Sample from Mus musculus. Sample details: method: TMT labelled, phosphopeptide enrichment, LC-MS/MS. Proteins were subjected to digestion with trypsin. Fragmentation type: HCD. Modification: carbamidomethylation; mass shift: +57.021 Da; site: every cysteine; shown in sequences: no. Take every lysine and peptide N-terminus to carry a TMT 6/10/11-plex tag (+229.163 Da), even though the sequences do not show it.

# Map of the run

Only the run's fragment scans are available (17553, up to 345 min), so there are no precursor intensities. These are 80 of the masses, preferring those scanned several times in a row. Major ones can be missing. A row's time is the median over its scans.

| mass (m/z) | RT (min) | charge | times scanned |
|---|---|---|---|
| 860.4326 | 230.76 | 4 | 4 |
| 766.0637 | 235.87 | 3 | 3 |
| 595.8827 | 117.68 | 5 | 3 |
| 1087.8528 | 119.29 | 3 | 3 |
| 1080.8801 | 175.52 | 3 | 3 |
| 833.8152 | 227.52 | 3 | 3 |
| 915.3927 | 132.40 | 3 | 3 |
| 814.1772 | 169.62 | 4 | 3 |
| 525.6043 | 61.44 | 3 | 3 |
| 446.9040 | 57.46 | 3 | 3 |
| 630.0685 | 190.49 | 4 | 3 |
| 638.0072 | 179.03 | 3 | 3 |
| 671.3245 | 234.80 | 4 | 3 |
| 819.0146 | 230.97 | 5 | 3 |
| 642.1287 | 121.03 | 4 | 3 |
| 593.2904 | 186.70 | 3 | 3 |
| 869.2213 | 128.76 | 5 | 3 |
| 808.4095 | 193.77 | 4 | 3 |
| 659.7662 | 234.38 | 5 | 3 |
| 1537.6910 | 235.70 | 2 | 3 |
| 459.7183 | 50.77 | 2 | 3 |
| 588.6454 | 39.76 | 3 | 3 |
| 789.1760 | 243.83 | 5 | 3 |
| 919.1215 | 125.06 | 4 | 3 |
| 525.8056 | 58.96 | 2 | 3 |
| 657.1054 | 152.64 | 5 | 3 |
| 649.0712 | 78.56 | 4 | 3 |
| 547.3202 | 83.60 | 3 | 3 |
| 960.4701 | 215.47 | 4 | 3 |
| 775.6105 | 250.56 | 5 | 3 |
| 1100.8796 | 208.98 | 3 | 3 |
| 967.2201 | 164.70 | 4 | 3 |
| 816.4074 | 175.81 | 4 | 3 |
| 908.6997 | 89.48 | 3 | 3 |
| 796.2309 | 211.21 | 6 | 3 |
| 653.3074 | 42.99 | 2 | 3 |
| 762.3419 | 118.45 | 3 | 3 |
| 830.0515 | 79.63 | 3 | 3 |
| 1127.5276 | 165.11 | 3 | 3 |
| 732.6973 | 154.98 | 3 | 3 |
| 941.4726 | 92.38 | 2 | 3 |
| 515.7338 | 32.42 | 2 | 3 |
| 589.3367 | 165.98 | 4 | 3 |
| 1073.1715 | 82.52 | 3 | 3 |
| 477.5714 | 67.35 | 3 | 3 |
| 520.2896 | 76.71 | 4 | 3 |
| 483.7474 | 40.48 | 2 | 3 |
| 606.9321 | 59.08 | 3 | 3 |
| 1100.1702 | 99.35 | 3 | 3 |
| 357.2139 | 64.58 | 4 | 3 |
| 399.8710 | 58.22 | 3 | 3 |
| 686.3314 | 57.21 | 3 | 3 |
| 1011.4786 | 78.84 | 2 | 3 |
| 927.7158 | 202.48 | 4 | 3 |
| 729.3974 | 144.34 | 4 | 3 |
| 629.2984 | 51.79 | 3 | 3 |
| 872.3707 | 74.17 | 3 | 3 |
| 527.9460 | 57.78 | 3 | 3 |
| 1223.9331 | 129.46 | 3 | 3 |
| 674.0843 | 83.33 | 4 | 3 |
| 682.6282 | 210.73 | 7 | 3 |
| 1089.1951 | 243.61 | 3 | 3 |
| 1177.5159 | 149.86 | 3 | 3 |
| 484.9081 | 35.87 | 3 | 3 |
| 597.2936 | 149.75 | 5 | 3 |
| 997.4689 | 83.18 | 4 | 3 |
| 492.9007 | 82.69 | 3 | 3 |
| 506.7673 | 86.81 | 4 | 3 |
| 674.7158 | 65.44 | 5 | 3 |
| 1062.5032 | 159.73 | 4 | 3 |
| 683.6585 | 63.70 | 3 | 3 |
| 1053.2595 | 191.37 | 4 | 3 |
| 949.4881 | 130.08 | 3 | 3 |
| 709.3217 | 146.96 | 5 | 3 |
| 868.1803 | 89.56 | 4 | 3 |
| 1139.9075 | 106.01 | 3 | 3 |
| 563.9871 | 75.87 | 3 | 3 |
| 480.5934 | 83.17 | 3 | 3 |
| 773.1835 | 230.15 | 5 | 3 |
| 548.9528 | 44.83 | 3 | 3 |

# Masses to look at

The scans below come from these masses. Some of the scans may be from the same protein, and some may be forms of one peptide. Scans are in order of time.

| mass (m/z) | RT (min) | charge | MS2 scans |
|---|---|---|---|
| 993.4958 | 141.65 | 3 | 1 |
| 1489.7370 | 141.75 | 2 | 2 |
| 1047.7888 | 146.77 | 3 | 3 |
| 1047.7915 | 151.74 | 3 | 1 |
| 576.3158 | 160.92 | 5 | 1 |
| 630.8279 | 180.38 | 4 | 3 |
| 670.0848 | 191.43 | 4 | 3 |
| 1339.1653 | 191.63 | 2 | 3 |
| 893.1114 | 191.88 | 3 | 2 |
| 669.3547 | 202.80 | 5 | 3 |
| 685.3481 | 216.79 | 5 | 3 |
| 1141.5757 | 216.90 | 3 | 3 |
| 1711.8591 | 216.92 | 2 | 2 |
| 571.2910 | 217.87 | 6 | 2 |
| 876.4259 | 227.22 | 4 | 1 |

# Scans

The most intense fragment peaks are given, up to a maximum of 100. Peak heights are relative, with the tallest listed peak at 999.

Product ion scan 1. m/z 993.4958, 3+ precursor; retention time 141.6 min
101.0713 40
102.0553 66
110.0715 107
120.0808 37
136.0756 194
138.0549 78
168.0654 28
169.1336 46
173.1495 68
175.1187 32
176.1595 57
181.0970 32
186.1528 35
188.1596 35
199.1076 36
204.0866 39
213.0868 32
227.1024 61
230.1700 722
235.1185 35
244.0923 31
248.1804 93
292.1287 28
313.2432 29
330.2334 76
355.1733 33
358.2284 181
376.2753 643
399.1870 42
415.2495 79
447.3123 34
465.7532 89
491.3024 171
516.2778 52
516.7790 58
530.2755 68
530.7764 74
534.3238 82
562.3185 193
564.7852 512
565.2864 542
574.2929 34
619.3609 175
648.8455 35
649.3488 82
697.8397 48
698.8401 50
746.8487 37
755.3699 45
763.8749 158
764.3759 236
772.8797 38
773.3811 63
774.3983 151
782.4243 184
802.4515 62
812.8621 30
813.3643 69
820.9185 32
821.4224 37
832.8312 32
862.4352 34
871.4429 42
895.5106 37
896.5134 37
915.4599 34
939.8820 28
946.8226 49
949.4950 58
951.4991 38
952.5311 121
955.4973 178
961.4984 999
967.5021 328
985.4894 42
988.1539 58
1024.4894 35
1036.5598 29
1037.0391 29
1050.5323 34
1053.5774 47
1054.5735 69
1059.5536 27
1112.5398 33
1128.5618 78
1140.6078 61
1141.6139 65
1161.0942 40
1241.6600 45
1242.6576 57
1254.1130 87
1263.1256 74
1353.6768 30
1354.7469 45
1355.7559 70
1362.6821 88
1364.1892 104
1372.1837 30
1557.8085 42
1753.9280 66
Rank 1: QGFPDRES(+79.97)PVSDLTSTGLYQDK (confidence 99%)
Source protein: Microtubule-associated protein 1B (Map1b, P14873)
Annotation:
| m/z | ion |
|---|---|
| 101.0713 | imm(Q) |
| 102.0553 | imm(E) |
| 120.0808 | imm(F) |
| 136.0756 | imm(Y) |
| 230.1700 | whole tag |
| 330.2334 | a1 |
| 358.2284 | b1 |
| 376.2753 | y1 |
| 399.1870 | internal PVSD |
| 415.2495 | b2 |
| 465.7532 | b6^2 |
| 491.3024 | y2 |
| 530.2755 | b7^2 |
| 530.7764 | b7^2 iso1 |
| 534.3238 | a3 |
| 562.3185 | b3 |
| 564.7852 | b8-H3PO4^2 |
| 565.2864 | b8-H3PO4^2 iso1 |
| 619.3609 | y3 |
| 763.8749 | b12-H3PO4^2 |
| 764.3759 | b12-H3PO4^2 iso1 |
| 774.3983 | b5 |
| 782.4243 | y4 |
| 812.8621 | b12^2 |
| 895.5106 | y5 |
| 896.5134 | y5 iso1 |
| 952.5311 | y6 |
| 1036.5598 | y7-NH3 |
| 1053.5774 | y7 |
| 1128.5618 | b8-H3PO4 |
| 1140.6078 | y8 |
| 1141.6139 | y8 iso1 |
| 1241.6600 | y9 |
| 1242.6576 | y9 iso1 |
| 1354.7469 | y10 |
| 1355.7559 | y10 iso1 |

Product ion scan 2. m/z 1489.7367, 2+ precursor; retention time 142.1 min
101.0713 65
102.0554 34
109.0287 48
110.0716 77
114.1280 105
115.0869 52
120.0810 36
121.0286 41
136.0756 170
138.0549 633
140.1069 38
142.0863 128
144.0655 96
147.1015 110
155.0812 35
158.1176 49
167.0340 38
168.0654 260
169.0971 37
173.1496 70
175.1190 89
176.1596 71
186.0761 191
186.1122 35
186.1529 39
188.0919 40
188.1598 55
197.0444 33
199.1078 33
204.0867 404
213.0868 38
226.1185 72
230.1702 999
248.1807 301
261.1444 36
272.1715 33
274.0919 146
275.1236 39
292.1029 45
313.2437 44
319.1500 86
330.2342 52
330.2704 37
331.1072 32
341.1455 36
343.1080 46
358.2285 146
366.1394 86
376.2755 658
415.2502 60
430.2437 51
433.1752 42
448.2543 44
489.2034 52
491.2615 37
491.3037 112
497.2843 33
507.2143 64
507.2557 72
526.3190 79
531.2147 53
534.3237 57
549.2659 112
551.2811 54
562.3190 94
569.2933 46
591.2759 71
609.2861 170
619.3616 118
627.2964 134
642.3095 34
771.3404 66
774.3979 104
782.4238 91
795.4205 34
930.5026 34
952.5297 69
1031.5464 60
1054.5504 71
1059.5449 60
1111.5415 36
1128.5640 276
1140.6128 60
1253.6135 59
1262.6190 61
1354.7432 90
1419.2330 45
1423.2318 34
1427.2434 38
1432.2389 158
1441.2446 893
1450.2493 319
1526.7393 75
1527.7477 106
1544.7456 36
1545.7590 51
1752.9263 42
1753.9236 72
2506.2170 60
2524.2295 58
Same neutral mass as scan 1, at another charge and at about the same time. The peaks in common include that scan's b5, y1, y2, y3, y4, y6, y8 and y10.
Rank 1: QGFPDRES(+79.97)PVSDLTSTGLYQDK (confidence 98%)
Source protein: Microtubule-associated protein 1B (Map1b, P14873)
Annotation:
| m/z | ion |
|---|---|
| 101.0713 | imm(Q) |
| 102.0554 | imm(E) |
| 120.0810 | imm(F) |
| 136.0756 | imm(Y) |
| 230.1702 | whole tag |
| 330.2342 | a1 |
| 358.2285 | b1 |
| 376.2755 | y1 |
| 415.2502 | b2 |
| 491.3037 | y2 |
| 534.3237 | a3 |
| 562.3190 | b3 |
| 619.3616 | y3 |
| 774.3979 | b5 |
| 782.4238 | y4 |
| 930.5026 | b6 |
| 952.5297 | y6 |
| 1031.5464 | a7 |
| 1059.5449 | b7 |
| 1128.5640 | b8-H3PO4 |
| 1140.6128 | y8 |
| 1354.7432 | y10 |
| 1526.7393 | b12-H3PO4 |
| 1527.7477 | b12-H3PO4 iso1 |
| 1752.9263 | y14 |
| 1753.9236 | y14 iso1 |

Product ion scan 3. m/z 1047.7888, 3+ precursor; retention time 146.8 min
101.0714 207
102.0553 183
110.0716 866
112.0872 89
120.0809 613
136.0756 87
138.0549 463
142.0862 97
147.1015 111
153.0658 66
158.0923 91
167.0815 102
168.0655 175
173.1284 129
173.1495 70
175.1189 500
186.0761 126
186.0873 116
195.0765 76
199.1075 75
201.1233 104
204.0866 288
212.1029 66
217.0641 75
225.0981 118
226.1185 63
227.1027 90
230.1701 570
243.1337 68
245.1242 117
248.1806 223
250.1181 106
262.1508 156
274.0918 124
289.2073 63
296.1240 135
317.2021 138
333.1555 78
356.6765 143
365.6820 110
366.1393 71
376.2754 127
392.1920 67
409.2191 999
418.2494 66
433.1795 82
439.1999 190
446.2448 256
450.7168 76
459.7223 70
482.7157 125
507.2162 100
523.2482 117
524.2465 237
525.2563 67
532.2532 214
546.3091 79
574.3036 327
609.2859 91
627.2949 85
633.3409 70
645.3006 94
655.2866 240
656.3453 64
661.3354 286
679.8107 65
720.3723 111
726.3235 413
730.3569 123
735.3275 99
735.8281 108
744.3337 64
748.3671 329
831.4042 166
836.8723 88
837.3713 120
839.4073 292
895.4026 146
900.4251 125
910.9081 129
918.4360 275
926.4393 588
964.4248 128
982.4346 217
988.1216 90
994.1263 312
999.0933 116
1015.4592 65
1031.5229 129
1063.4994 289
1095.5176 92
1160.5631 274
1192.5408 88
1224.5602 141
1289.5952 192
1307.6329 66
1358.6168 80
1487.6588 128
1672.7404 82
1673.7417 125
Rank 1: SEQSSM(+15.99)SIEFGQES(+79.97)PEHSLAMDFSR (confidence 99%)
Source protein: Microtubule-associated protein 1B (Map1b, P14873)
Annotation:
| m/z | ion |
|---|---|
| 101.0714 | imm(Q) |
| 102.0553 | imm(E) |
| 110.0716 | imm(H) |
| 112.0872 | imm(R-NH3) |
| 120.0809 | imm(F) |
| 158.0923 | y1-NH3 |
| 173.1284 | internal SI-CO |
| 175.1189 | y1 |
| 186.0873 | internal GQ |
| 199.1075 | internal PE-CO |
| 201.1233 | internal SI |
| 225.0981 | internal HS |
| 227.1027 | internal PE |
| 230.1701 | whole tag |
| 243.1337 | internal IE |
| 245.1242 | y2-NH3 |
| 262.1508 | y2 |
| 289.2073 | a1 |
| 317.2021 | b1 |
| 333.1555 | internal FGQ |
| 392.1920 | y3-NH3 |
| 409.2191 | y3 |
| 418.2494 | a2 |
| 446.2448 | b2 |
| 507.2162 | y4-NH3 |
| 523.2482 | y9-H2O^2 |
| 524.2465 | y4 |
| 532.2532 | y9^2 |
| 546.3091 | a3 |
| 574.3036 | b3 |
| 633.3409 | a4 |
| 645.3006 | y11^2 |
| 655.2866 | y5 |
| 661.3354 | b4 |
| 679.8107 | y12-H3PO4^2 |
| 720.3723 | a5 |
| 726.3235 | y6 |
| 730.3569 | b5-H2O |
| 744.3337 | y13-H3PO4^2 |
| 748.3671 | b5 |
| 831.4042 | b6-CH4SO |
| 836.8723 | y15-H3PO4^2 |
| 837.3713 | y15-H3PO4^2 iso1 |
| 839.4073 | y7 |
| 895.4026 | b6 |
| 918.4360 | b7-CH4SO |
| 926.4393 | y8 |
| 964.4248 | b7-H2O |
| 982.4346 | b7 |
| 1031.5229 | b8-CH4SO |
| 1063.4994 | y9 |
| 1095.5176 | b8 |
| 1160.5631 | b9-CH4SO |
| 1192.5408 | y10 |
| 1224.5602 | b9 |
| 1289.5952 | y11 |
| 1307.6329 | b10-CH4SO |
| 1358.6168 | y12-H3PO4 |
| 1487.6588 | y13-H3PO4 |
| 1672.7404 | y15-H3PO4 |
| 1673.7417 | y15-H3PO4 iso1 |

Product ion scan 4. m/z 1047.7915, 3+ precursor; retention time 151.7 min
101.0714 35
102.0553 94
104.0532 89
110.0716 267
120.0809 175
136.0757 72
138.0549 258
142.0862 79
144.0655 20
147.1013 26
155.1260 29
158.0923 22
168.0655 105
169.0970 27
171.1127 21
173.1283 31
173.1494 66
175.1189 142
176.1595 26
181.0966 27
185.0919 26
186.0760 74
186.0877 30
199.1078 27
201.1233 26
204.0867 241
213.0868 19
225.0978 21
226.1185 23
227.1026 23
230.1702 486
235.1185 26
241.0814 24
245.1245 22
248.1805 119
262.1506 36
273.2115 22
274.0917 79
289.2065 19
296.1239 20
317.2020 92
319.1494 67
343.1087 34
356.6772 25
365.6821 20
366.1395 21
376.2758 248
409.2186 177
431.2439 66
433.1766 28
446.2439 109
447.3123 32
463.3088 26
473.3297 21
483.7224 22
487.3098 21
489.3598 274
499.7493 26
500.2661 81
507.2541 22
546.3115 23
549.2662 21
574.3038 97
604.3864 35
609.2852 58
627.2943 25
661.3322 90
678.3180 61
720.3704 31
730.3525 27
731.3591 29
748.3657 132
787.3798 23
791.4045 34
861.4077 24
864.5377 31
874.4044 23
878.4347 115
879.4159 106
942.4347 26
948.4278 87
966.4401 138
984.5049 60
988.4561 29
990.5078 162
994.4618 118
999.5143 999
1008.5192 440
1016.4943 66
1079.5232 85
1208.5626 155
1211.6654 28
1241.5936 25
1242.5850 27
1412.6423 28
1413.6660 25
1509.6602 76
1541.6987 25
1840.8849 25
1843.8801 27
Same precursor as scan 3, but 5 min later. A modification may sit on another residue here, which would move the fragments between the two sites. Shared peaks include scan 3's b1, b2, b3, b4, b5, y1, y2 and y3.
Rank 1: SEQSSMSIEFGQES(+79.97)PEHSLAM(+15.99)DFSR (confidence 95%)
Source protein: Microtubule-associated protein 1B (Map1b, P14873)
Annotation:
| m/z | ion |
|---|---|
| 101.0714 | imm(Q) |
| 102.0553 | imm(E) |
| 104.0532 | imm(M) |
| 110.0716 | imm(H) |
| 120.0809 | imm(F) |
| 158.0923 | y1-NH3 |
| 175.1189 | y1 |
| 230.1702 | whole tag |
| 245.1245 | y2-NH3 |
| 262.1506 | y2 |
| 289.2065 | a1 |
| 317.2020 | b1 |
| 409.2186 | y3 |
| 446.2439 | b2 |
| 546.3115 | a3 |
| 574.3038 | b3 |
| 661.3322 | b4 |
| 678.3180 | y6-CH4SO |
| 720.3704 | a5 |
| 730.3525 | b5-H2O |
| 748.3657 | b5 |
| 791.4045 | y7-CH4SO |
| 878.4347 | y8-CH4SO |
| 942.4347 | y8 |
| 948.4278 | b7-H2O |
| 966.4401 | b7 |
| 1079.5232 | b8 |
| 1208.5626 | b9 |
| 1241.5936 | y11-CH4SO |
| 1412.6423 | b11 |

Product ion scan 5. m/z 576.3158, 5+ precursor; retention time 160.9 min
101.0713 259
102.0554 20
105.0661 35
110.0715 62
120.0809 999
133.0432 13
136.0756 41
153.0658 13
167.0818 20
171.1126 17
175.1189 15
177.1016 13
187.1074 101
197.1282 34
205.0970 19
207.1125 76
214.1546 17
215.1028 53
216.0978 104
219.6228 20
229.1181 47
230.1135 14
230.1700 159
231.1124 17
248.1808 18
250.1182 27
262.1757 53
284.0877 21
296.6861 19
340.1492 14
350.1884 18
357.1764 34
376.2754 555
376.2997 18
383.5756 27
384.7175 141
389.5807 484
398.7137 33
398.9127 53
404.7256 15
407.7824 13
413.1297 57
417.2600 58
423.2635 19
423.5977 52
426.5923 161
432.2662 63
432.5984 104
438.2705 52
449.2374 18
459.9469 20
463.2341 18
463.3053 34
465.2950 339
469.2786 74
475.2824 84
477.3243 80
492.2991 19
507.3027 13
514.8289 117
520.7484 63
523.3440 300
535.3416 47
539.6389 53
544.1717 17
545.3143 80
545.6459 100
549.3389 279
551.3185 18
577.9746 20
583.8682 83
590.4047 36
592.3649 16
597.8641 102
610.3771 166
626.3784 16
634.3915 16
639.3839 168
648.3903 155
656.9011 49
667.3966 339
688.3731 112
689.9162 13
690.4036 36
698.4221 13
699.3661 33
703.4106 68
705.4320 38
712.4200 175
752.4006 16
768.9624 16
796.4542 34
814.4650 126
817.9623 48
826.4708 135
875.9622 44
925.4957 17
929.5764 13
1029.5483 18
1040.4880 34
Rank 1: KLGGDVS(+79.97)PTQIDVSQFGSFK (confidence 99%)
Source protein: Microtubule-associated protein 1B (Map1b, P14873)
Annotation:
| m/z | ion |
|---|---|
| 101.0713 | imm(Q) |
| 120.0809 | imm(F) |
| 171.1126 | internal LG |
| 177.1016 | internal FG-CO |
| 187.1074 | internal VS |
| 205.0970 | internal FG |
| 215.1028 | internal DV |
| 216.0978 | internal SQ |
| 229.1181 | internal ID |
| 230.1135 | internal TQ |
| 230.1700 | whole tag |
| 262.1757 | y2^2 |
| 296.6861 | y3-H2O^2 |
| 357.1764 | internal QID |
| 376.2754 | y1 |
| 407.7824 | b4^2 |
| 465.2950 | b5^2 |
| 514.8289 | b6^2 |
| 523.3440 | y2 |
| 549.3389 | b7-H3PO4^2 |
| 592.3649 | y3-H2O |
| 597.8641 | b8-H3PO4^2 |
| 610.3771 | y3 |
| 648.3903 | b9-H3PO4^2 |
| 667.3966 | y4 |
| 688.3731 | b9-H2O^2 |
| 712.4200 | b10-H3PO4^2 |
| 752.4006 | b10-H2O^2 |
| 768.9624 | b11-H3PO4^2 |
| 796.4542 | y5-H2O |
| 814.4650 | y5 |
| 826.4708 | b12-H3PO4^2 |
| 925.4957 | y6-NH3 |
| 929.5764 | b5 |
| 1029.5483 | y7 |

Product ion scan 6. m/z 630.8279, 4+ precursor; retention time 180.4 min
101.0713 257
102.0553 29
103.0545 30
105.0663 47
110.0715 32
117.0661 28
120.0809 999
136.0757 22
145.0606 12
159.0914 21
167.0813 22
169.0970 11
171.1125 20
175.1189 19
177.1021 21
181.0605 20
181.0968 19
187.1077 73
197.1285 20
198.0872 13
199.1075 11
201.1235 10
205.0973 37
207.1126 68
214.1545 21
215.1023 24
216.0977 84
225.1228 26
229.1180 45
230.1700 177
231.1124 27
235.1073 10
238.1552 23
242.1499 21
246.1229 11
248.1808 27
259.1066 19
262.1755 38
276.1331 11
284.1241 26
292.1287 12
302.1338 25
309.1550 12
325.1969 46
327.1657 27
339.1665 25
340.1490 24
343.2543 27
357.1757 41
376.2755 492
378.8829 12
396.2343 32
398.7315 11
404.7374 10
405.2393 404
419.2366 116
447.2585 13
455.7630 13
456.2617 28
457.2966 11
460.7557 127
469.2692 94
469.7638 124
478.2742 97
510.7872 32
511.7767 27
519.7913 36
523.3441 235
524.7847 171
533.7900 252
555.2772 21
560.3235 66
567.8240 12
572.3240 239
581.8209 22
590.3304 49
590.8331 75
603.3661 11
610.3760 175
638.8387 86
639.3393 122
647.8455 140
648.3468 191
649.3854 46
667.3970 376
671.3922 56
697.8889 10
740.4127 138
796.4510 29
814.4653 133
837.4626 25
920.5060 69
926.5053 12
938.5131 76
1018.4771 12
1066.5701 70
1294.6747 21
Relative to scan 5, this peptide measures about 357.26 Da lighter. The peaks in common include that scan's y1, y2, y2^2, y3, y4 and y5. Shifted by that mass: that scan's b5 to 572.3240 (b4 here).
Rank 1: LGGDVS(+79.97)PTQIDVSQFGSFK (confidence 99%)
Source protein: Microtubule-associated protein 1B (Map1b, P14873)
Annotation:
| m/z | ion |
|---|---|
| 101.0713 | imm(Q) |
| 117.0661 | internal GS-CO |
| 120.0809 | imm(F) |
| 145.0606 | internal GS |
| 169.0970 | internal VS-H2O |
| 171.1125 | internal PT-CO |
| 177.1021 | internal FG-CO |
| 181.0968 | internal PT-H2O |
| 187.1077 | internal VS |
| 198.0872 | internal SQ-H2O |
| 199.1075 | internal PT |
| 201.1235 | internal ID-CO |
| 205.0973 | internal FG |
| 207.1126 | internal SF-CO |
| 214.1545 | internal QI-CO |
| 215.1023 | internal DV |
| 216.0977 | internal SQ |
| 229.1180 | internal ID |
| 230.1700 | whole tag |
| 235.1073 | internal SF |
| 242.1499 | internal QI |
| 262.1755 | y2^2 |
| 276.1331 | internal QF |
| 284.1241 | internal DVS-H2O |
| 292.1287 | internal FGS |
| 302.1338 | internal DVS |
| 309.1550 | internal PTQ-H2O |
| 325.1969 | y4-H2O^2 |
| 327.1657 | internal PTQ |
| 343.2543 | b1 |
| 357.1757 | internal QID |
| 376.2755 | y1 |
| 398.7315 | y5-H2O^2 |
| 457.2966 | b3 |
| 523.3441 | y2 |
| 555.2772 | internal PTQID |
| 572.3240 | b4 |
| 610.3760 | y3 |
| 649.3854 | y4-H2O |
| 667.3970 | y4 |
| 671.3922 | b5 |
| 740.4127 | b6-H3PO4 |
| 796.4510 | y5-H2O |
| 814.4653 | y5 |
| 837.4626 | b7-H3PO4 |
| 938.5131 | b8-H3PO4 |
| 1018.4771 | b8-H2O |
| 1066.5701 | b9-H3PO4 |
| 1294.6747 | b11-H3PO4 |

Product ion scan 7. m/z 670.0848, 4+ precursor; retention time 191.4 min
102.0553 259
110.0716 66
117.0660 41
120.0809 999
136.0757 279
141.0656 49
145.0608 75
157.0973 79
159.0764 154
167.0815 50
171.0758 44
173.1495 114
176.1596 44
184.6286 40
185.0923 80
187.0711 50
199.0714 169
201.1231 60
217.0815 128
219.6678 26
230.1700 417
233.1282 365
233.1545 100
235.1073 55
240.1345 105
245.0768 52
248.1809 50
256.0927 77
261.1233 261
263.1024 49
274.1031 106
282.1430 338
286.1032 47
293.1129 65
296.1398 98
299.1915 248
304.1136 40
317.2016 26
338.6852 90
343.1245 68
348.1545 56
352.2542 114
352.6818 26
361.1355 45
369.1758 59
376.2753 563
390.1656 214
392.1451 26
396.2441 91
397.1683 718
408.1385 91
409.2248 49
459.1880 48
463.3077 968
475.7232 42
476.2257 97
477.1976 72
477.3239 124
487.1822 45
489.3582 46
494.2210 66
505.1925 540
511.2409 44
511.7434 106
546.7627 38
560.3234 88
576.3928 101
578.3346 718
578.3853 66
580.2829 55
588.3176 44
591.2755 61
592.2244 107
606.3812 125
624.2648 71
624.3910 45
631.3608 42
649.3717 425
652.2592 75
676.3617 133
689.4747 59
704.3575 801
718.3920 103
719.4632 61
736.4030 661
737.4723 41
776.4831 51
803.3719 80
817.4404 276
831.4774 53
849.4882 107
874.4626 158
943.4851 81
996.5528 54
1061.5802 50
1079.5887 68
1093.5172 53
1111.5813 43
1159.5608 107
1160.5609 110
Rank 1: S(+79.97)PPLLGSESPYEDFLSADSK (confidence 99%)
Source protein: Microtubule-associated protein 1B (Map1b, P14873)
Annotation:
| m/z | ion |
|---|---|
| 102.0553 | imm(E) |
| 117.0660 | internal GS-CO |
| 120.0809 | imm(F) |
| 136.0757 | imm(Y) |
| 141.0656 | internal SA-H2O |
| 145.0608 | internal GS |
| 157.0973 | internal SP-CO |
| 159.0764 | internal SA |
| 167.0815 | internal SP-H2O |
| 185.0923 | internal SP |
| 187.0711 | internal AD |
| 199.0714 | internal SE-H2O |
| 201.1231 | internal LS |
| 217.0815 | internal SE |
| 230.1700 | whole tag |
| 233.1282 | internal PY-CO |
| 235.1073 | internal DF-CO |
| 245.0768 | internal ED |
| 256.0927 | internal GSE-H2O |
| 261.1233 | internal PY |
| 263.1024 | internal DF |
| 274.1031 | internal GSE |
| 286.1032 | internal SES-H2O |
| 293.1129 | internal YE |
| 304.1136 | internal SES |
| 348.1545 | internal SPY |
| 361.1355 | internal GSES |
| 369.1758 | a1 |
| 376.2753 | y1 |
| 390.1656 | internal PYE |
| 392.1451 | internal EDF |
| 396.2441 | b2-H3PO4 |
| 397.1683 | b1 |
| 408.1385 | internal YED |
| 463.3077 | y2 |
| 477.1976 | internal ESPY |
| 494.2210 | b2 |
| 505.1925 | internal PYED |
| 560.3234 | y3-H2O |
| 578.3346 | y3 |
| 591.2755 | b3 |
| 606.3812 | b4-H3PO4 |
| 631.3608 | y4-H2O |
| 649.3717 | y4 |
| 652.2592 | internal PYEDF |
| 676.3617 | a4 |
| 704.3575 | b4 |
| 718.3920 | y5-H2O |
| 719.4632 | b5-H3PO4 |
| 736.4030 | y5 |
| 776.4831 | b6-H3PO4 |
| 817.4404 | b5 |
| 831.4774 | y6-H2O |
| 849.4882 | y6 |
| 874.4626 | b6 |
| 943.4851 | b7-H2O |
| 996.5528 | y7 |
| 1079.5887 | b9-H3PO4 |
| 1111.5813 | y8 |
| 1159.5608 | b9-H2O |
| 1160.5609 | b9-H2O iso1 |

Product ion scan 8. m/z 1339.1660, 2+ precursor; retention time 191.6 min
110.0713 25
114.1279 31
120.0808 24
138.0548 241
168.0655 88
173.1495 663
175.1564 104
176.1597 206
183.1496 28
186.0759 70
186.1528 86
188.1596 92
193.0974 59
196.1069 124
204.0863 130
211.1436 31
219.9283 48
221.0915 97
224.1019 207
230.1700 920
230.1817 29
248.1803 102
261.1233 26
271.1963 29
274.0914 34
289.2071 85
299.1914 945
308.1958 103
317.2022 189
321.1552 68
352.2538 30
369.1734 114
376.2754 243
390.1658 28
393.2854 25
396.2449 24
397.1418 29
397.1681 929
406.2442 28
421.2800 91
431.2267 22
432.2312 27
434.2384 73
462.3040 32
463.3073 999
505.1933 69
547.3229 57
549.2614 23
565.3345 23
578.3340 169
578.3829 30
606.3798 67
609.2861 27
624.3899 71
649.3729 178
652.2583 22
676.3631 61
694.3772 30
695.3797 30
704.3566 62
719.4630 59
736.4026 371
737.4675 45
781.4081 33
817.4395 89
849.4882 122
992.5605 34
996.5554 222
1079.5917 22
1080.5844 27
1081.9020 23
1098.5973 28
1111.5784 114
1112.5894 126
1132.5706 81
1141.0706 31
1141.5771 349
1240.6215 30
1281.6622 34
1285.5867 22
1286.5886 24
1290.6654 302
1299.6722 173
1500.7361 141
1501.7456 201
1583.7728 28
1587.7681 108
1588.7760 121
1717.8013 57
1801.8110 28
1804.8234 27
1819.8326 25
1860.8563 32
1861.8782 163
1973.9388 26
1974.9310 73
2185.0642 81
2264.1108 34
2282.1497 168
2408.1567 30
Same neutral mass as scan 7, in a different charge state and at about the same time. The peaks in common include scan 7's y1, y2, y3, y4, y5, y6, y7 and y8.
Rank 1: S(+79.97)PPLLGSESPYEDFLSADSK (confidence 99%)
Source protein: Microtubule-associated protein 1B (Map1b, P14873)
Annotation:
| m/z | ion |
|---|---|
| 120.0808 | imm(F) |
| 230.1700 | whole tag |
| 308.1958 | internal PPL |
| 369.1734 | a1 |
| 376.2754 | y1 |
| 390.1658 | internal PYE |
| 396.2449 | b2-H3PO4 |
| 397.1681 | b1 |
| 421.2800 | internal PPLL |
| 463.3073 | y2 |
| 505.1933 | internal PYED |
| 565.3345 | internal PPLLGS |
| 578.3340 | y3 |
| 606.3798 | b4-H3PO4 |
| 649.3729 | y4 |
| 652.2583 | internal PYEDF |
| 676.3631 | a4 |
| 704.3566 | b4 |
| 719.4630 | b5-H3PO4 |
| 736.4026 | y5 |
| 817.4395 | b5 |
| 849.4882 | y6 |
| 992.5605 | b8-H3PO4 |
| 996.5554 | y7 |
| 1079.5917 | b9-H3PO4 |
| 1111.5784 | y8 |
| 1112.5894 | y8 iso1 |
| 1132.5706 | y19-NH3^2 |
| 1141.0706 | y19^2 |
| 1240.6215 | y9 |
| 1500.7361 | y11 |
| 1501.7456 | y11 iso1 |
| 1583.7728 | b13-H3PO4 |
| 1587.7681 | y12 |
| 1588.7760 | y12 iso1 |
| 1860.8563 | y15 |
| 1973.9388 | y16 |
| 2264.1108 | y19-NH3 |

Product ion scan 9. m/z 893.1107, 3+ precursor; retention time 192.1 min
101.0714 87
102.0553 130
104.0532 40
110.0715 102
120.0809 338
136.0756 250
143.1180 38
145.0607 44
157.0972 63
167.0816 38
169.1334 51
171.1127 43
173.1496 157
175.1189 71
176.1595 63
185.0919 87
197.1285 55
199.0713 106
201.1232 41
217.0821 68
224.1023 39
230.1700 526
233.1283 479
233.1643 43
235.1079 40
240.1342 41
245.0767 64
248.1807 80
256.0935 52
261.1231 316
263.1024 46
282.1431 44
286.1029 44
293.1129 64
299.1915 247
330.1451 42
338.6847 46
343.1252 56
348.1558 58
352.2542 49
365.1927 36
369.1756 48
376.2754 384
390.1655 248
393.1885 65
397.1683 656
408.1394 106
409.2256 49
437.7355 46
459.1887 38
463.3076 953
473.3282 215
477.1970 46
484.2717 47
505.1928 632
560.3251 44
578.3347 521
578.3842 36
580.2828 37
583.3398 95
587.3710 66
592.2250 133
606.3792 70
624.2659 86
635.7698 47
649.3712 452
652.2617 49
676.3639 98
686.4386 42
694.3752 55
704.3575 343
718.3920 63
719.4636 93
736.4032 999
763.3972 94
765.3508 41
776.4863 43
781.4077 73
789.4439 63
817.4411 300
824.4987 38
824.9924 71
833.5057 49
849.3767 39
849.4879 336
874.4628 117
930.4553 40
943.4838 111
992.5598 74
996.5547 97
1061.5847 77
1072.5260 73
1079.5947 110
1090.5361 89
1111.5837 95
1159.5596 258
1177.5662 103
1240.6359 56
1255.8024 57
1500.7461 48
Same neutral mass as scan 7, at another charge. Recurring here: scan 7's y1, y2, y3, y4, y5, y6, y7 and y8.
Rank 1: S(+79.97)PPLLGSESPYEDFLSADSK (confidence 99%)
Source protein: Microtubule-associated protein 1B (Map1b, P14873)
Annotation:
| m/z | ion |
|---|---|
| 102.0553 | imm(E) |
| 120.0809 | imm(F) |
| 136.0756 | imm(Y) |
| 143.1180 | internal LG-CO |
| 145.0607 | internal GS |
| 157.0972 | internal SP-CO |
| 167.0816 | internal SP-H2O |
| 171.1127 | internal LG |
| 185.0919 | internal SP |
| 199.0713 | internal SE-H2O |
| 201.1232 | internal LS |
| 217.0821 | internal SE |
| 230.1700 | whole tag |
| 233.1283 | internal PY-CO |
| 235.1079 | internal DF-CO |
| 245.0767 | internal ED |
| 261.1231 | internal PY |
| 263.1024 | internal DF |
| 293.1129 | internal YE |
| 330.1451 | internal SPY-H2O |
| 348.1558 | internal SPY |
| 369.1756 | a1 |
| 376.2754 | y1 |
| 390.1655 | internal PYE |
| 397.1683 | b1 |
| 408.1394 | internal YED |
| 463.3076 | y2 |
| 477.1970 | internal ESPY |
| 505.1928 | internal PYED |
| 560.3251 | y3-H2O |
| 578.3347 | y3 |
| 606.3792 | b4-H3PO4 |
| 649.3712 | y4 |
| 652.2617 | internal PYEDF |
| 676.3639 | a4 |
| 704.3575 | b4 |
| 718.3920 | y5-H2O |
| 719.4636 | b5-H3PO4 |
| 736.4032 | y5 |
| 776.4863 | b6-H3PO4 |
| 789.4439 | a5 |
| 817.4411 | b5 |
| 849.4879 | y6 |
| 874.4628 | b6 |
| 943.4838 | b7-H2O |
| 992.5598 | b8-H3PO4 |
| 996.5547 | y7 |
| 1072.5260 | b8-H2O |
| 1079.5947 | b9-H3PO4 |
| 1090.5361 | b8 |
| 1111.5837 | y8 |
| 1159.5596 | b9-H2O |
| 1177.5662 | b9 |
| 1240.6359 | y9 |
| 1500.7461 | y11 |

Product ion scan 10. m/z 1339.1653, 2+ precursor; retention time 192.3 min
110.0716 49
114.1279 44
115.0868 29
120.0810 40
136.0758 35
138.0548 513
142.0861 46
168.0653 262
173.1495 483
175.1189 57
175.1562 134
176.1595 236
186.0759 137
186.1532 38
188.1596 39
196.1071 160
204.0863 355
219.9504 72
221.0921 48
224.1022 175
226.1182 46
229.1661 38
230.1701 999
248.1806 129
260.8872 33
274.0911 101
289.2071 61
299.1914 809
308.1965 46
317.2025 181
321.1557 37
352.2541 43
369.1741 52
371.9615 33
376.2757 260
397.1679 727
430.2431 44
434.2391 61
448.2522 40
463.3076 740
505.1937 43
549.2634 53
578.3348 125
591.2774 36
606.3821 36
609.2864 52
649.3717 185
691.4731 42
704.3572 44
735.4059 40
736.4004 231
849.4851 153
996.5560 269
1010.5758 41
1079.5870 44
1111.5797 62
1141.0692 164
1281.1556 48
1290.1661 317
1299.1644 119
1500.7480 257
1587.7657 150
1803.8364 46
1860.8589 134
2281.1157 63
The same precursor as scan 8. Recurring here: scan 8's y5, y6, y7, y8, y11, y12, y15 and y19^2.
Rank 1: S(+79.97)PPLLGSESPYEDFLSADSK (confidence 99%)
Source protein: Microtubule-associated protein 1B (Map1b, P14873)
Annotation:
| m/z | ion |
|---|---|
| 120.0810 | imm(F) |
| 136.0758 | imm(Y) |
| 230.1701 | whole tag |
| 308.1965 | internal PPL |
| 369.1741 | a1 |
| 376.2757 | y1 |
| 397.1679 | b1 |
| 463.3076 | y2 |
| 505.1937 | internal PYED |
| 578.3348 | y3 |
| 591.2774 | b3 |
| 606.3821 | b4-H3PO4 |
| 649.3717 | y4 |
| 704.3572 | b4 |
| 736.4004 | y5 |
| 849.4851 | y6 |
| 996.5560 | y7 |
| 1079.5870 | b9-H3PO4 |
| 1111.5797 | y8 |
| 1141.0692 | y19^2 |
| 1290.1661 | precursor-H3PO4^2 |
| 1500.7480 | y11 |
| 1587.7657 | y12 |
| 1803.8364 | y14 |
| 1860.8589 | y15 |
| 2281.1157 | y19 |

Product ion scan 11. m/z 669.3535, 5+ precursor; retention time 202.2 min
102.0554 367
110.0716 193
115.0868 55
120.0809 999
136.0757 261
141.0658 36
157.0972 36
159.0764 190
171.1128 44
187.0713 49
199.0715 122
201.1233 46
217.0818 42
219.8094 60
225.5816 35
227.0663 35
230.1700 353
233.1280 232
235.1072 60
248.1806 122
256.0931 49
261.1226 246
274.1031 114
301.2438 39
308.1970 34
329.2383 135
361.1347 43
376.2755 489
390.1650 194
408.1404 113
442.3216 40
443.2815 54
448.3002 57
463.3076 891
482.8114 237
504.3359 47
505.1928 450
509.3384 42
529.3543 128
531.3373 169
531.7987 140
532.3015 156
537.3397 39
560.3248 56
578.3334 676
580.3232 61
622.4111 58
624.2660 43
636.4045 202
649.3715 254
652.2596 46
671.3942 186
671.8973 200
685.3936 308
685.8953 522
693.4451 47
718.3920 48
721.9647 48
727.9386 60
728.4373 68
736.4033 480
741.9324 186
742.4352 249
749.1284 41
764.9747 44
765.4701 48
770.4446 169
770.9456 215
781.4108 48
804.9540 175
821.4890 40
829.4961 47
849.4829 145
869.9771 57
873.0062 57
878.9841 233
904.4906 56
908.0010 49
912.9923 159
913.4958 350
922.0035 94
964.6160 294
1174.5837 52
Against scan 8, the neutral mass is about 665.41 Da heavier. Recurring here: scan 8's y1, y2, y3, y4, y5 and y6.
Rank 1: VLSPLRS(+79.97)PPLLGSESPYEDFLSADSK (confidence 98%)
Source protein: Microtubule-associated protein 1B (Map1b, P14873)
Annotation:
| m/z | ion |
|---|---|
| 102.0554 | imm(E) |
| 120.0809 | imm(F) |
| 136.0757 | imm(Y) |
| 141.0658 | internal SA-H2O |
| 159.0764 | internal SA |
| 171.1128 | internal LG |
| 187.0713 | internal AD |
| 199.0715 | internal SE-H2O |
| 201.1233 | internal LS |
| 217.0818 | internal SE |
| 230.1700 | whole tag |
| 233.1280 | internal PY-CO |
| 256.0931 | internal GSE-H2O |
| 261.1226 | internal PY |
| 274.1031 | internal GSE |
| 301.2438 | a1 |
| 308.1970 | internal PPL |
| 329.2383 | b1 |
| 361.1347 | internal GSES |
| 376.2755 | y1 |
| 390.1650 | internal PYE |
| 408.1404 | internal YED |
| 442.3216 | b2 |
| 448.3002 | b6^2 |
| 463.3076 | y2 |
| 482.8114 | b7-H3PO4^2 |
| 505.1928 | internal PYED |
| 529.3543 | b3 |
| 531.3373 | b8-H3PO4^2 |
| 531.7987 | b7^2 |
| 532.3015 | b7^2 iso1 |
| 560.3248 | y3-H2O |
| 578.3334 | y3 |
| 580.3232 | b8^2 |
| 636.4045 | b10-H3PO4^2 |
| 649.3715 | y4 |
| 652.2596 | internal PYEDF |
| 685.3936 | b10^2 |
| 718.3920 | y5-H2O |
| 736.4033 | y5 |
| 741.9324 | b11^2 |
| 742.4352 | b11^2 iso1 |
| 764.9747 | b13-H3PO4^2 |
| 765.4701 | b13-H3PO4^2 iso1 |
| 770.4446 | b12^2 |
| 770.9456 | b12^2 iso1 |
| 804.9540 | b13-H2O^2 |
| 829.4961 | b14-H3PO4^2 |
| 849.4829 | y6 |
| 869.9771 | b14-NH3^2 |
| 873.0062 | b15-H3PO4^2 |
| 912.9923 | b15-H2O^2 |
| 922.0035 | b15^2 |
| 964.6160 | b7-H3PO4 |

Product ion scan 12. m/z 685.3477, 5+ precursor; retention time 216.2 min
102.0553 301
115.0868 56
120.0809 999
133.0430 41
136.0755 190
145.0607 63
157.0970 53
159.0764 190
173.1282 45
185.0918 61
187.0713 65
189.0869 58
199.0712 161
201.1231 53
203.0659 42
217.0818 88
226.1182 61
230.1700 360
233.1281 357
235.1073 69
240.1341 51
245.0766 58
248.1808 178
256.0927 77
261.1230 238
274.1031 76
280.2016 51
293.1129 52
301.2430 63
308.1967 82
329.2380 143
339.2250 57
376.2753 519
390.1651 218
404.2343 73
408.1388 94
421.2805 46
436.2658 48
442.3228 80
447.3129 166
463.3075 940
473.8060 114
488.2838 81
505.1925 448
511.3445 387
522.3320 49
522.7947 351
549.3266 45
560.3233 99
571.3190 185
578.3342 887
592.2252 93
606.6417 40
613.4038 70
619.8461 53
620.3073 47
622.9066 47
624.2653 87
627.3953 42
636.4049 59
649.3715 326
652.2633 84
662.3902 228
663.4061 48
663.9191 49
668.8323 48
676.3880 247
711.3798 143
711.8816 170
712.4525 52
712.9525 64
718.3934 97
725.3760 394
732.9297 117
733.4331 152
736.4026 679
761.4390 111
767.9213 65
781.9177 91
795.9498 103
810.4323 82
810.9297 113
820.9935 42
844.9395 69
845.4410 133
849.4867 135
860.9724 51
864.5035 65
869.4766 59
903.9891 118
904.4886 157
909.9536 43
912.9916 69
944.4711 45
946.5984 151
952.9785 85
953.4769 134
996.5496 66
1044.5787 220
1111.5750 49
Relative to scan 11, this peptide measures about 79.97 Da heavier. The peaks in common include that scan's b1, b2, y1, y2, y3, y4, y5 and y6. Moved by the same mass, divided by the ion's charge: scan 11's b6^2 to 488.2838, b8^2 to 620.3073, b10^2 to 725.3760, b11^2 to 781.9177, b12^2 to 810.4323.
Rank 1: VLS(+79.97)PLRS(+79.97)PPLLGSESPYEDFLSADSK (confidence 99%)
Source protein: Microtubule-associated protein 1B (Map1b, P14873)
Annotation:
| m/z | ion |
|---|---|
| 102.0553 | imm(E) |
| 120.0809 | imm(F) |
| 136.0755 | imm(Y) |
| 145.0607 | internal GS |
| 157.0970 | internal SP-CO |
| 159.0764 | internal SA |
| 173.1282 | internal LS-CO |
| 185.0918 | internal SP |
| 187.0713 | internal AD |
| 189.0869 | internal SE-CO |
| 199.0712 | internal SE-H2O |
| 201.1231 | internal LS |
| 203.0659 | internal DS |
| 217.0818 | internal SE |
| 230.1700 | whole tag |
| 233.1281 | internal PY-CO |
| 245.0766 | internal ED |
| 256.0927 | internal GSE-H2O |
| 261.1230 | internal PY |
| 274.1031 | internal GSE |
| 293.1129 | internal YE |
| 301.2430 | a1 |
| 308.1967 | internal PPL |
| 329.2380 | b1 |
| 376.2753 | y1 |
| 390.1651 | internal PYE |
| 408.1388 | internal YED |
| 421.2805 | internal PPLL |
| 442.3228 | b2 |
| 463.3075 | y2 |
| 488.2838 | b6^2 |
| 505.1925 | internal PYED |
| 511.3445 | b3-H3PO4 |
| 522.7947 | b7-H3PO4^2 |
| 560.3233 | y3-H2O |
| 571.3190 | b8-H3PO4^2 |
| 578.3342 | y3 |
| 619.8461 | b9-H3PO4^2 |
| 620.3073 | b8^2 |
| 649.3715 | y4 |
| 652.2633 | internal PYEDF |
| 668.8323 | b9^2 |
| 676.3880 | b10-H3PO4^2 |
| 718.3934 | y5-H2O |
| 725.3760 | b10^2 |
| 732.9297 | b11-H3PO4^2 |
| 733.4331 | b11-H3PO4^2 iso1 |
| 736.4026 | y5 |
| 761.4390 | b12-H3PO4^2 |
| 781.9177 | b11^2 |
| 810.4323 | b12^2 |
| 810.9297 | b12^2 iso1 |
| 844.9395 | b13-H2O^2 |
| 845.4410 | b13-H2O^2 iso1 |
| 849.4867 | y6 |
| 869.4766 | b14-H3PO4^2 |
| 909.9536 | b14-NH3^2 |
| 912.9916 | b15-H3PO4^2 |
| 952.9785 | b15-H2O^2 |
| 953.4769 | b15-NH3^2 |
| 996.5496 | y7 |
| 1044.5787 | b7-H3PO4 |
| 1111.5750 | y8 |

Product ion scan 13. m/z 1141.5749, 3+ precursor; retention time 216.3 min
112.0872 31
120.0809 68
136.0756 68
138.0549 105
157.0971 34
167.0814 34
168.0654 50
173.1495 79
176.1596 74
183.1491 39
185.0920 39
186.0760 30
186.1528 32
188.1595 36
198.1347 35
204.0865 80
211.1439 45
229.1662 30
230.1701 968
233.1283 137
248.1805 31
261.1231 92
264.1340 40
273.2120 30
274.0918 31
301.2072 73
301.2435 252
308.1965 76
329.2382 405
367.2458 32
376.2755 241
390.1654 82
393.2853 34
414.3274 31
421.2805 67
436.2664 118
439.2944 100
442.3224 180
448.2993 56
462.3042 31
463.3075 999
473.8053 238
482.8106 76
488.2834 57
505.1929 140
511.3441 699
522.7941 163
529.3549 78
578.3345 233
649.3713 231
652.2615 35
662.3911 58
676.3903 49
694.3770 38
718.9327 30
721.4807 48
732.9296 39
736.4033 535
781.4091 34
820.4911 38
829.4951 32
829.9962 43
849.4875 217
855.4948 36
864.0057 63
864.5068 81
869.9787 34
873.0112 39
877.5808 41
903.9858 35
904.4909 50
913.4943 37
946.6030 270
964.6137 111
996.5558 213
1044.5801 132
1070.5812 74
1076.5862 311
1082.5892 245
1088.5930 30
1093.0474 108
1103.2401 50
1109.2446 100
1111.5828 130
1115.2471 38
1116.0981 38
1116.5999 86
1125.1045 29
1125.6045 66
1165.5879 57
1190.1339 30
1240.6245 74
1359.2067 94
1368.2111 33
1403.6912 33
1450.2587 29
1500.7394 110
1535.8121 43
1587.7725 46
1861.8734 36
Same neutral mass as scan 12, in a different charge state and at about the same time. Recurring here: that scan's y1, y2, y3, y4, y5, y6, y7 and y8.
Rank 1: VLS(+79.97)PLRS(+79.97)PPLLGSESPYEDFLSADSK (confidence 98%)
Source protein: Microtubule-associated protein 1B (Map1b, P14873)
Annotation:
| m/z | ion |
|---|---|
| 112.0872 | imm(R-NH3) |
| 120.0809 | imm(F) |
| 136.0756 | imm(Y) |
| 157.0971 | internal SP-CO |
| 167.0814 | internal SP-H2O |
| 183.1491 | internal PL-CO |
| 185.0920 | internal SP |
| 211.1439 | internal PL |
| 230.1701 | whole tag |
| 233.1283 | internal PY-CO |
| 261.1231 | internal PY |
| 301.2435 | a1 |
| 308.1965 | internal PPL |
| 329.2382 | b1 |
| 367.2458 | internal PLR |
| 376.2755 | y1 |
| 390.1654 | internal PYE |
| 414.3274 | a2 |
| 421.2805 | internal PPLL |
| 439.2944 | b6-H3PO4^2 |
| 442.3224 | b2 |
| 463.3075 | y2 |
| 488.2834 | b6^2 |
| 505.1929 | internal PYED |
| 511.3441 | b3-H3PO4 |
| 522.7941 | b7-H3PO4^2 |
| 578.3345 | y3 |
| 649.3713 | y4 |
| 652.2615 | internal PYEDF |
| 676.3903 | b10-H3PO4^2 |
| 721.4807 | b5-H3PO4 |
| 732.9296 | b11-H3PO4^2 |
| 736.4033 | y5 |
| 849.4875 | y6 |
| 877.5808 | b6-H3PO4 |
| 996.5558 | y7 |
| 1044.5801 | b7-H3PO4 |
| 1111.5828 | y8 |
| 1240.6245 | y9 |
| 1403.6912 | y10 |
| 1500.7394 | y11 |
| 1587.7725 | y12 |

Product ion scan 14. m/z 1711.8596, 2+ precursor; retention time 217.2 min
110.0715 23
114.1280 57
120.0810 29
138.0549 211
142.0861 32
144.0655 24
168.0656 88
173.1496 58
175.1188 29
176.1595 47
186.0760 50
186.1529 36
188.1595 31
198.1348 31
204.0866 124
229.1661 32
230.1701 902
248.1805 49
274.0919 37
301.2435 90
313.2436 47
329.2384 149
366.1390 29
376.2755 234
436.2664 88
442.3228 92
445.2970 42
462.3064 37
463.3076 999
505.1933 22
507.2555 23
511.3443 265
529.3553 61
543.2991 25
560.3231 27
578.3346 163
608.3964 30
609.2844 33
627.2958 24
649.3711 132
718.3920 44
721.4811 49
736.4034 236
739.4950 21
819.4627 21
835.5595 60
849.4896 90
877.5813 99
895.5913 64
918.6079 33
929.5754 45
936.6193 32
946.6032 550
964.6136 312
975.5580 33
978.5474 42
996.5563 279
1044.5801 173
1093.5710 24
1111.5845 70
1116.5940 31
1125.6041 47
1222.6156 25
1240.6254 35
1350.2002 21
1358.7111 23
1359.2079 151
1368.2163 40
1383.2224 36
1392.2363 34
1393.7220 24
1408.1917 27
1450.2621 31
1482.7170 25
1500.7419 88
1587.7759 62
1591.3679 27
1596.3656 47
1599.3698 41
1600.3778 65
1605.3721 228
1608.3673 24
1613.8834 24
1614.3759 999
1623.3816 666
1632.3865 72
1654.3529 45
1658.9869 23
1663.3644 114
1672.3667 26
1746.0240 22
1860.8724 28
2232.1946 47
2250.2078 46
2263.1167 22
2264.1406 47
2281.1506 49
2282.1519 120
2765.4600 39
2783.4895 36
Same neutral mass as scan 13, in a different charge state. The peaks in common include that scan's y4, y5, y6, y7, y8, y9, y11 and y12.
Rank 1: VLS(+79.97)PLRS(+79.97)PPLLGSESPYEDFLSADSK (confidence 95%)
Source protein: Microtubule-associated protein 1B (Map1b, P14873)
Annotation:
| m/z | ion |
|---|---|
| 120.0810 | imm(F) |
| 230.1701 | whole tag |
| 301.2435 | a1 |
| 329.2384 | b1 |
| 376.2755 | y1 |
| 442.3228 | b2 |
| 445.2970 | y2-H2O |
| 463.3076 | y2 |
| 505.1933 | internal PYED |
| 511.3443 | b3-H3PO4 |
| 560.3231 | y3-H2O |
| 578.3346 | y3 |
| 608.3964 | b4-H3PO4 |
| 649.3711 | y4 |
| 718.3920 | y5-H2O |
| 721.4811 | b5-H3PO4 |
| 736.4034 | y5 |
| 819.4627 | b5 |
| 849.4896 | y6 |
| 877.5813 | b6-H3PO4 |
| 975.5580 | b6 |
| 978.5474 | y7-H2O |
| 996.5563 | y7 |
| 1044.5801 | b7-H3PO4 |
| 1093.5710 | y8-H2O |
| 1111.5845 | y8 |
| 1222.6156 | y9-H2O |
| 1240.6254 | y9 |
| 1358.7111 | y23-H3PO4^2 |
| 1500.7419 | y11 |
| 1587.7759 | y12 |
| 1860.8724 | y15 |
| 2263.1167 | y19-H2O |
| 2281.1506 | y19 |
| 2282.1519 | y19 iso1 |

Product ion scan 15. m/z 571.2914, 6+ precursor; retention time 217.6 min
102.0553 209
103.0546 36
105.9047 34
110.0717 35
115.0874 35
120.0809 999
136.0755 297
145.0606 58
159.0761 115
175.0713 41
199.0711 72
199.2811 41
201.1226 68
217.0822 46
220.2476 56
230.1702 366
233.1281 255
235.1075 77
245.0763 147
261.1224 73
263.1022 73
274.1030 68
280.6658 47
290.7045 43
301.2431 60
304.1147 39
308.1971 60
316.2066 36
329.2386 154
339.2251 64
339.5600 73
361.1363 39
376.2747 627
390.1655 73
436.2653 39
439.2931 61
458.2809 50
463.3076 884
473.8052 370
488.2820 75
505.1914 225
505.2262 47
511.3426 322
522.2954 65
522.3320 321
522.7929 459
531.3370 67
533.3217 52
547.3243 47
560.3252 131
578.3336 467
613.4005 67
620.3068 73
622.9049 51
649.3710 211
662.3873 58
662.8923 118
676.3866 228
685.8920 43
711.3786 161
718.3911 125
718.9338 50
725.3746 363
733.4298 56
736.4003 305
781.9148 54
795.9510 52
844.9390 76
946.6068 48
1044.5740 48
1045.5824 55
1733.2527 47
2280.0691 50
The same neutral mass as scan 14, in a different charge state and at about the same time. Shared peaks include scan 14's b1, y1, y2, y3, y4 and y5.
Rank 1: VLS(+79.97)PLRS(+79.97)PPLLGSESPYEDFLSADSK (confidence 90%)
Source protein: Microtubule-associated protein 1B (Map1b, P14873)
Annotation:
| m/z | ion |
|---|---|
| 102.0553 | imm(E) |
| 120.0809 | imm(F) |
| 136.0755 | imm(Y) |
| 145.0606 | internal GS |
| 159.0761 | internal SA |
| 199.0711 | internal SE-H2O |
| 201.1226 | internal LS |
| 217.0822 | internal SE |
| 230.1702 | whole tag |
| 233.1281 | internal PY-CO |
| 235.1075 | internal DF-CO |
| 245.0763 | internal ED |
| 261.1224 | internal PY |
| 263.1022 | internal DF |
| 274.1030 | internal GSE |
| 280.6658 | y3-H2O^2 |
| 301.2431 | a1 |
| 304.1147 | internal SES |
| 308.1971 | internal PPL |
| 329.2386 | b1 |
| 361.1363 | internal GSES |
| 376.2747 | y1 |
| 390.1655 | internal PYE |
| 439.2931 | b6-H3PO4^2 |
| 463.3076 | y2 |
| 488.2820 | b6^2 |
| 505.1914 | internal PYED |
| 505.2262 | internal EDFL |
| 511.3426 | b3-H3PO4 |
| 522.7929 | b7-H3PO4^2 |
| 560.3252 | y3-H2O |
| 578.3336 | y3 |
| 620.3068 | b8^2 |
| 649.3710 | y4 |
| 676.3866 | b10-H3PO4^2 |
| 718.3911 | y5-H2O |
| 725.3746 | b10^2 |
| 736.4003 | y5 |
| 781.9148 | b11^2 |
| 844.9390 | b13-H2O^2 |
| 1044.5740 | b7-H3PO4 |
| 1045.5824 | b7-H3PO4 iso1 |

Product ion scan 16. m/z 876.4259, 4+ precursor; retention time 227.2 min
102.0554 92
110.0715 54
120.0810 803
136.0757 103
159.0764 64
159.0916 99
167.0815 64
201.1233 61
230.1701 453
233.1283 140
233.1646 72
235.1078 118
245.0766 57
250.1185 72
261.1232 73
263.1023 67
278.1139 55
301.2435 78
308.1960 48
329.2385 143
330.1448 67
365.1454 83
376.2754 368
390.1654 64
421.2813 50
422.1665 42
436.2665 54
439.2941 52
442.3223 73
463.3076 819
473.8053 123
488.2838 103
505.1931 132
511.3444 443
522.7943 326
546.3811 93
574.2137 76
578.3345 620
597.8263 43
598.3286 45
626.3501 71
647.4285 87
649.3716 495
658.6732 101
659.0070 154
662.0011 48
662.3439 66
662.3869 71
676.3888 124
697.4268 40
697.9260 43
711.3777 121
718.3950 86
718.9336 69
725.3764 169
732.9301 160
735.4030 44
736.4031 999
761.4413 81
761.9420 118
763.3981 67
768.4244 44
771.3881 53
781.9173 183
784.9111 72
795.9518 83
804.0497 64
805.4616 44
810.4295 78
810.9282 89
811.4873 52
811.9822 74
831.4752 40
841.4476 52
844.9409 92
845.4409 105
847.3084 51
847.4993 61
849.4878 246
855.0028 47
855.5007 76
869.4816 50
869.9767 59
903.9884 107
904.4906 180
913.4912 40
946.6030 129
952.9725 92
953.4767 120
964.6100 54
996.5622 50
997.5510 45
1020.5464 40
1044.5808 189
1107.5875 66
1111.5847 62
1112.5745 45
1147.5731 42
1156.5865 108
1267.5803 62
Relative to scan 15, this peptide measures about 79.97 Da heavier. Shared peaks include that scan's b6^2, b10^2, b11^2, y1, y2, y3, y4 and y5.
Rank 1: VLS(+79.97)PLRS(+79.97)PPLLGSES(+79.97)PYEDFLSADSK (confidence 75%) / VLS(+79.97)PLRS(+79.97)PPLLGS(+79.97)ESPYEDFLSADSK (confidence 20%)
Too few site-determining ions to place the modification firmly.
Source protein: Microtubule-associated protein 1B (Map1b, P14873)
Annotation, taking the likeliest candidate:
| m/z | ion |
|---|---|
| 102.0554 | imm(E) |
| 120.0810 | imm(F) |
| 136.0757 | imm(Y) |
| 159.0764 | internal SA |
| 201.1233 | internal LS |
| 230.1701 | whole tag |
| 233.1283 | internal PY-CO |
| 235.1078 | internal DF-CO |
| 245.0766 | internal ED |
| 261.1232 | internal PY |
| 263.1023 | internal DF |
| 301.2435 | a1 |
| 308.1960 | internal PPL |
| 329.2385 | b1 |
| 376.2754 | y1 |
| 390.1654 | internal PYE |
| 421.2813 | internal PPLL |
| 439.2941 | b6-H3PO4^2 |
| 442.3223 | b2 |
| 463.3076 | y2 |
| 488.2838 | b6^2 |
| 505.1931 | internal PYED |
| 511.3444 | b3-H3PO4 |
| 522.7943 | b7-H3PO4^2 |
| 578.3345 | y3 |
| 649.3716 | y4 |
| 676.3888 | b10-H3PO4^2 |
| 718.3950 | y5-H2O |
| 725.3764 | b10^2 |
| 732.9301 | b11-H3PO4^2 |
| 736.4031 | y5 |
| 761.4413 | b12-H3PO4^2 |
| 761.9420 | b12-H3PO4^2 iso1 |
| 781.9173 | b11^2 |
| 810.4295 | b12^2 |
| 810.9282 | b12^2 iso1 |
| 831.4752 | y6-H2O |
| 844.9409 | b13-H2O^2 |
| 845.4409 | b13-H2O^2 iso1 |
| 849.4878 | y6 |
| 869.4816 | b14-H3PO4^2 |
| 869.9767 | b14-H3PO4^2 iso1 |
| 952.9725 | b15-H3PO4^2 |
| 953.4767 | b15-H3PO4^2 iso1 |
| 996.5622 | y7 |
| 1044.5808 | b7-H3PO4 |
| 1111.5847 | y8 |

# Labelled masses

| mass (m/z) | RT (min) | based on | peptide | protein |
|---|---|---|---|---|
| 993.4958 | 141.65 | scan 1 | QGFPDRES(+79.97)PVSDLTSTGLYQDK | Map1b |
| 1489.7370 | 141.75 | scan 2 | QGFPDRES(+79.97)PVSDLTSTGLYQDK | Map1b |
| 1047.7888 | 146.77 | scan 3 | SEQSSM(+15.99)SIEFGQES(+79.97)PEHSLAMDFSR | Map1b |
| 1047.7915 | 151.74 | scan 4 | SEQSSMSIEFGQES(+79.97)PEHSLAM(+15.99)DFSR | Map1b |
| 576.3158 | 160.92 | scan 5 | KLGGDVS(+79.97)PTQIDVSQFGSFK | Map1b |
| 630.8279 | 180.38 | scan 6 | LGGDVS(+79.97)PTQIDVSQFGSFK | Map1b |
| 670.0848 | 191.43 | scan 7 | S(+79.97)PPLLGSESPYEDFLSADSK | Map1b |
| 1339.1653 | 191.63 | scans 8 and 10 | S(+79.97)PPLLGSESPYEDFLSADSK | Map1b |
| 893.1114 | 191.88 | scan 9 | S(+79.97)PPLLGSESPYEDFLSADSK | Map1b |
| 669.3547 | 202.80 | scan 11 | VLSPLRS(+79.97)PPLLGSESPYEDFLSADSK | Map1b |
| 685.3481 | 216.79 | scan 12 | VLS(+79.97)PLRS(+79.97)PPLLGSESPYEDFLSADSK | Map1b |
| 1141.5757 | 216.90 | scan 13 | VLS(+79.97)PLRS(+79.97)PPLLGSESPYEDFLSADSK | Map1b |
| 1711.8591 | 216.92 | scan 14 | VLS(+79.97)PLRS(+79.97)PPLLGSESPYEDFLSADSK | Map1b |
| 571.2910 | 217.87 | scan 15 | VLS(+79.97)PLRS(+79.97)PPLLGSESPYEDFLSADSK | Map1b |
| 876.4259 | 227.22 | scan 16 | VLS(+79.97)PLRS(+79.97)PPLLGSES(+79.97)PYEDFLSADSK (site uncertain) | Map1b |

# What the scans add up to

- Scans 1, 2, 3, 4, 5, 6, 7, 8, 9, 10, 11, 12, 13, 14, 15 and 16: 6 peptides of Microtubule-associated protein 1B (Map1b, P14873). These scans cover residues 1389-1414, 1431-1452, 1491-1510 and 1636-1660 of its 2464 residues.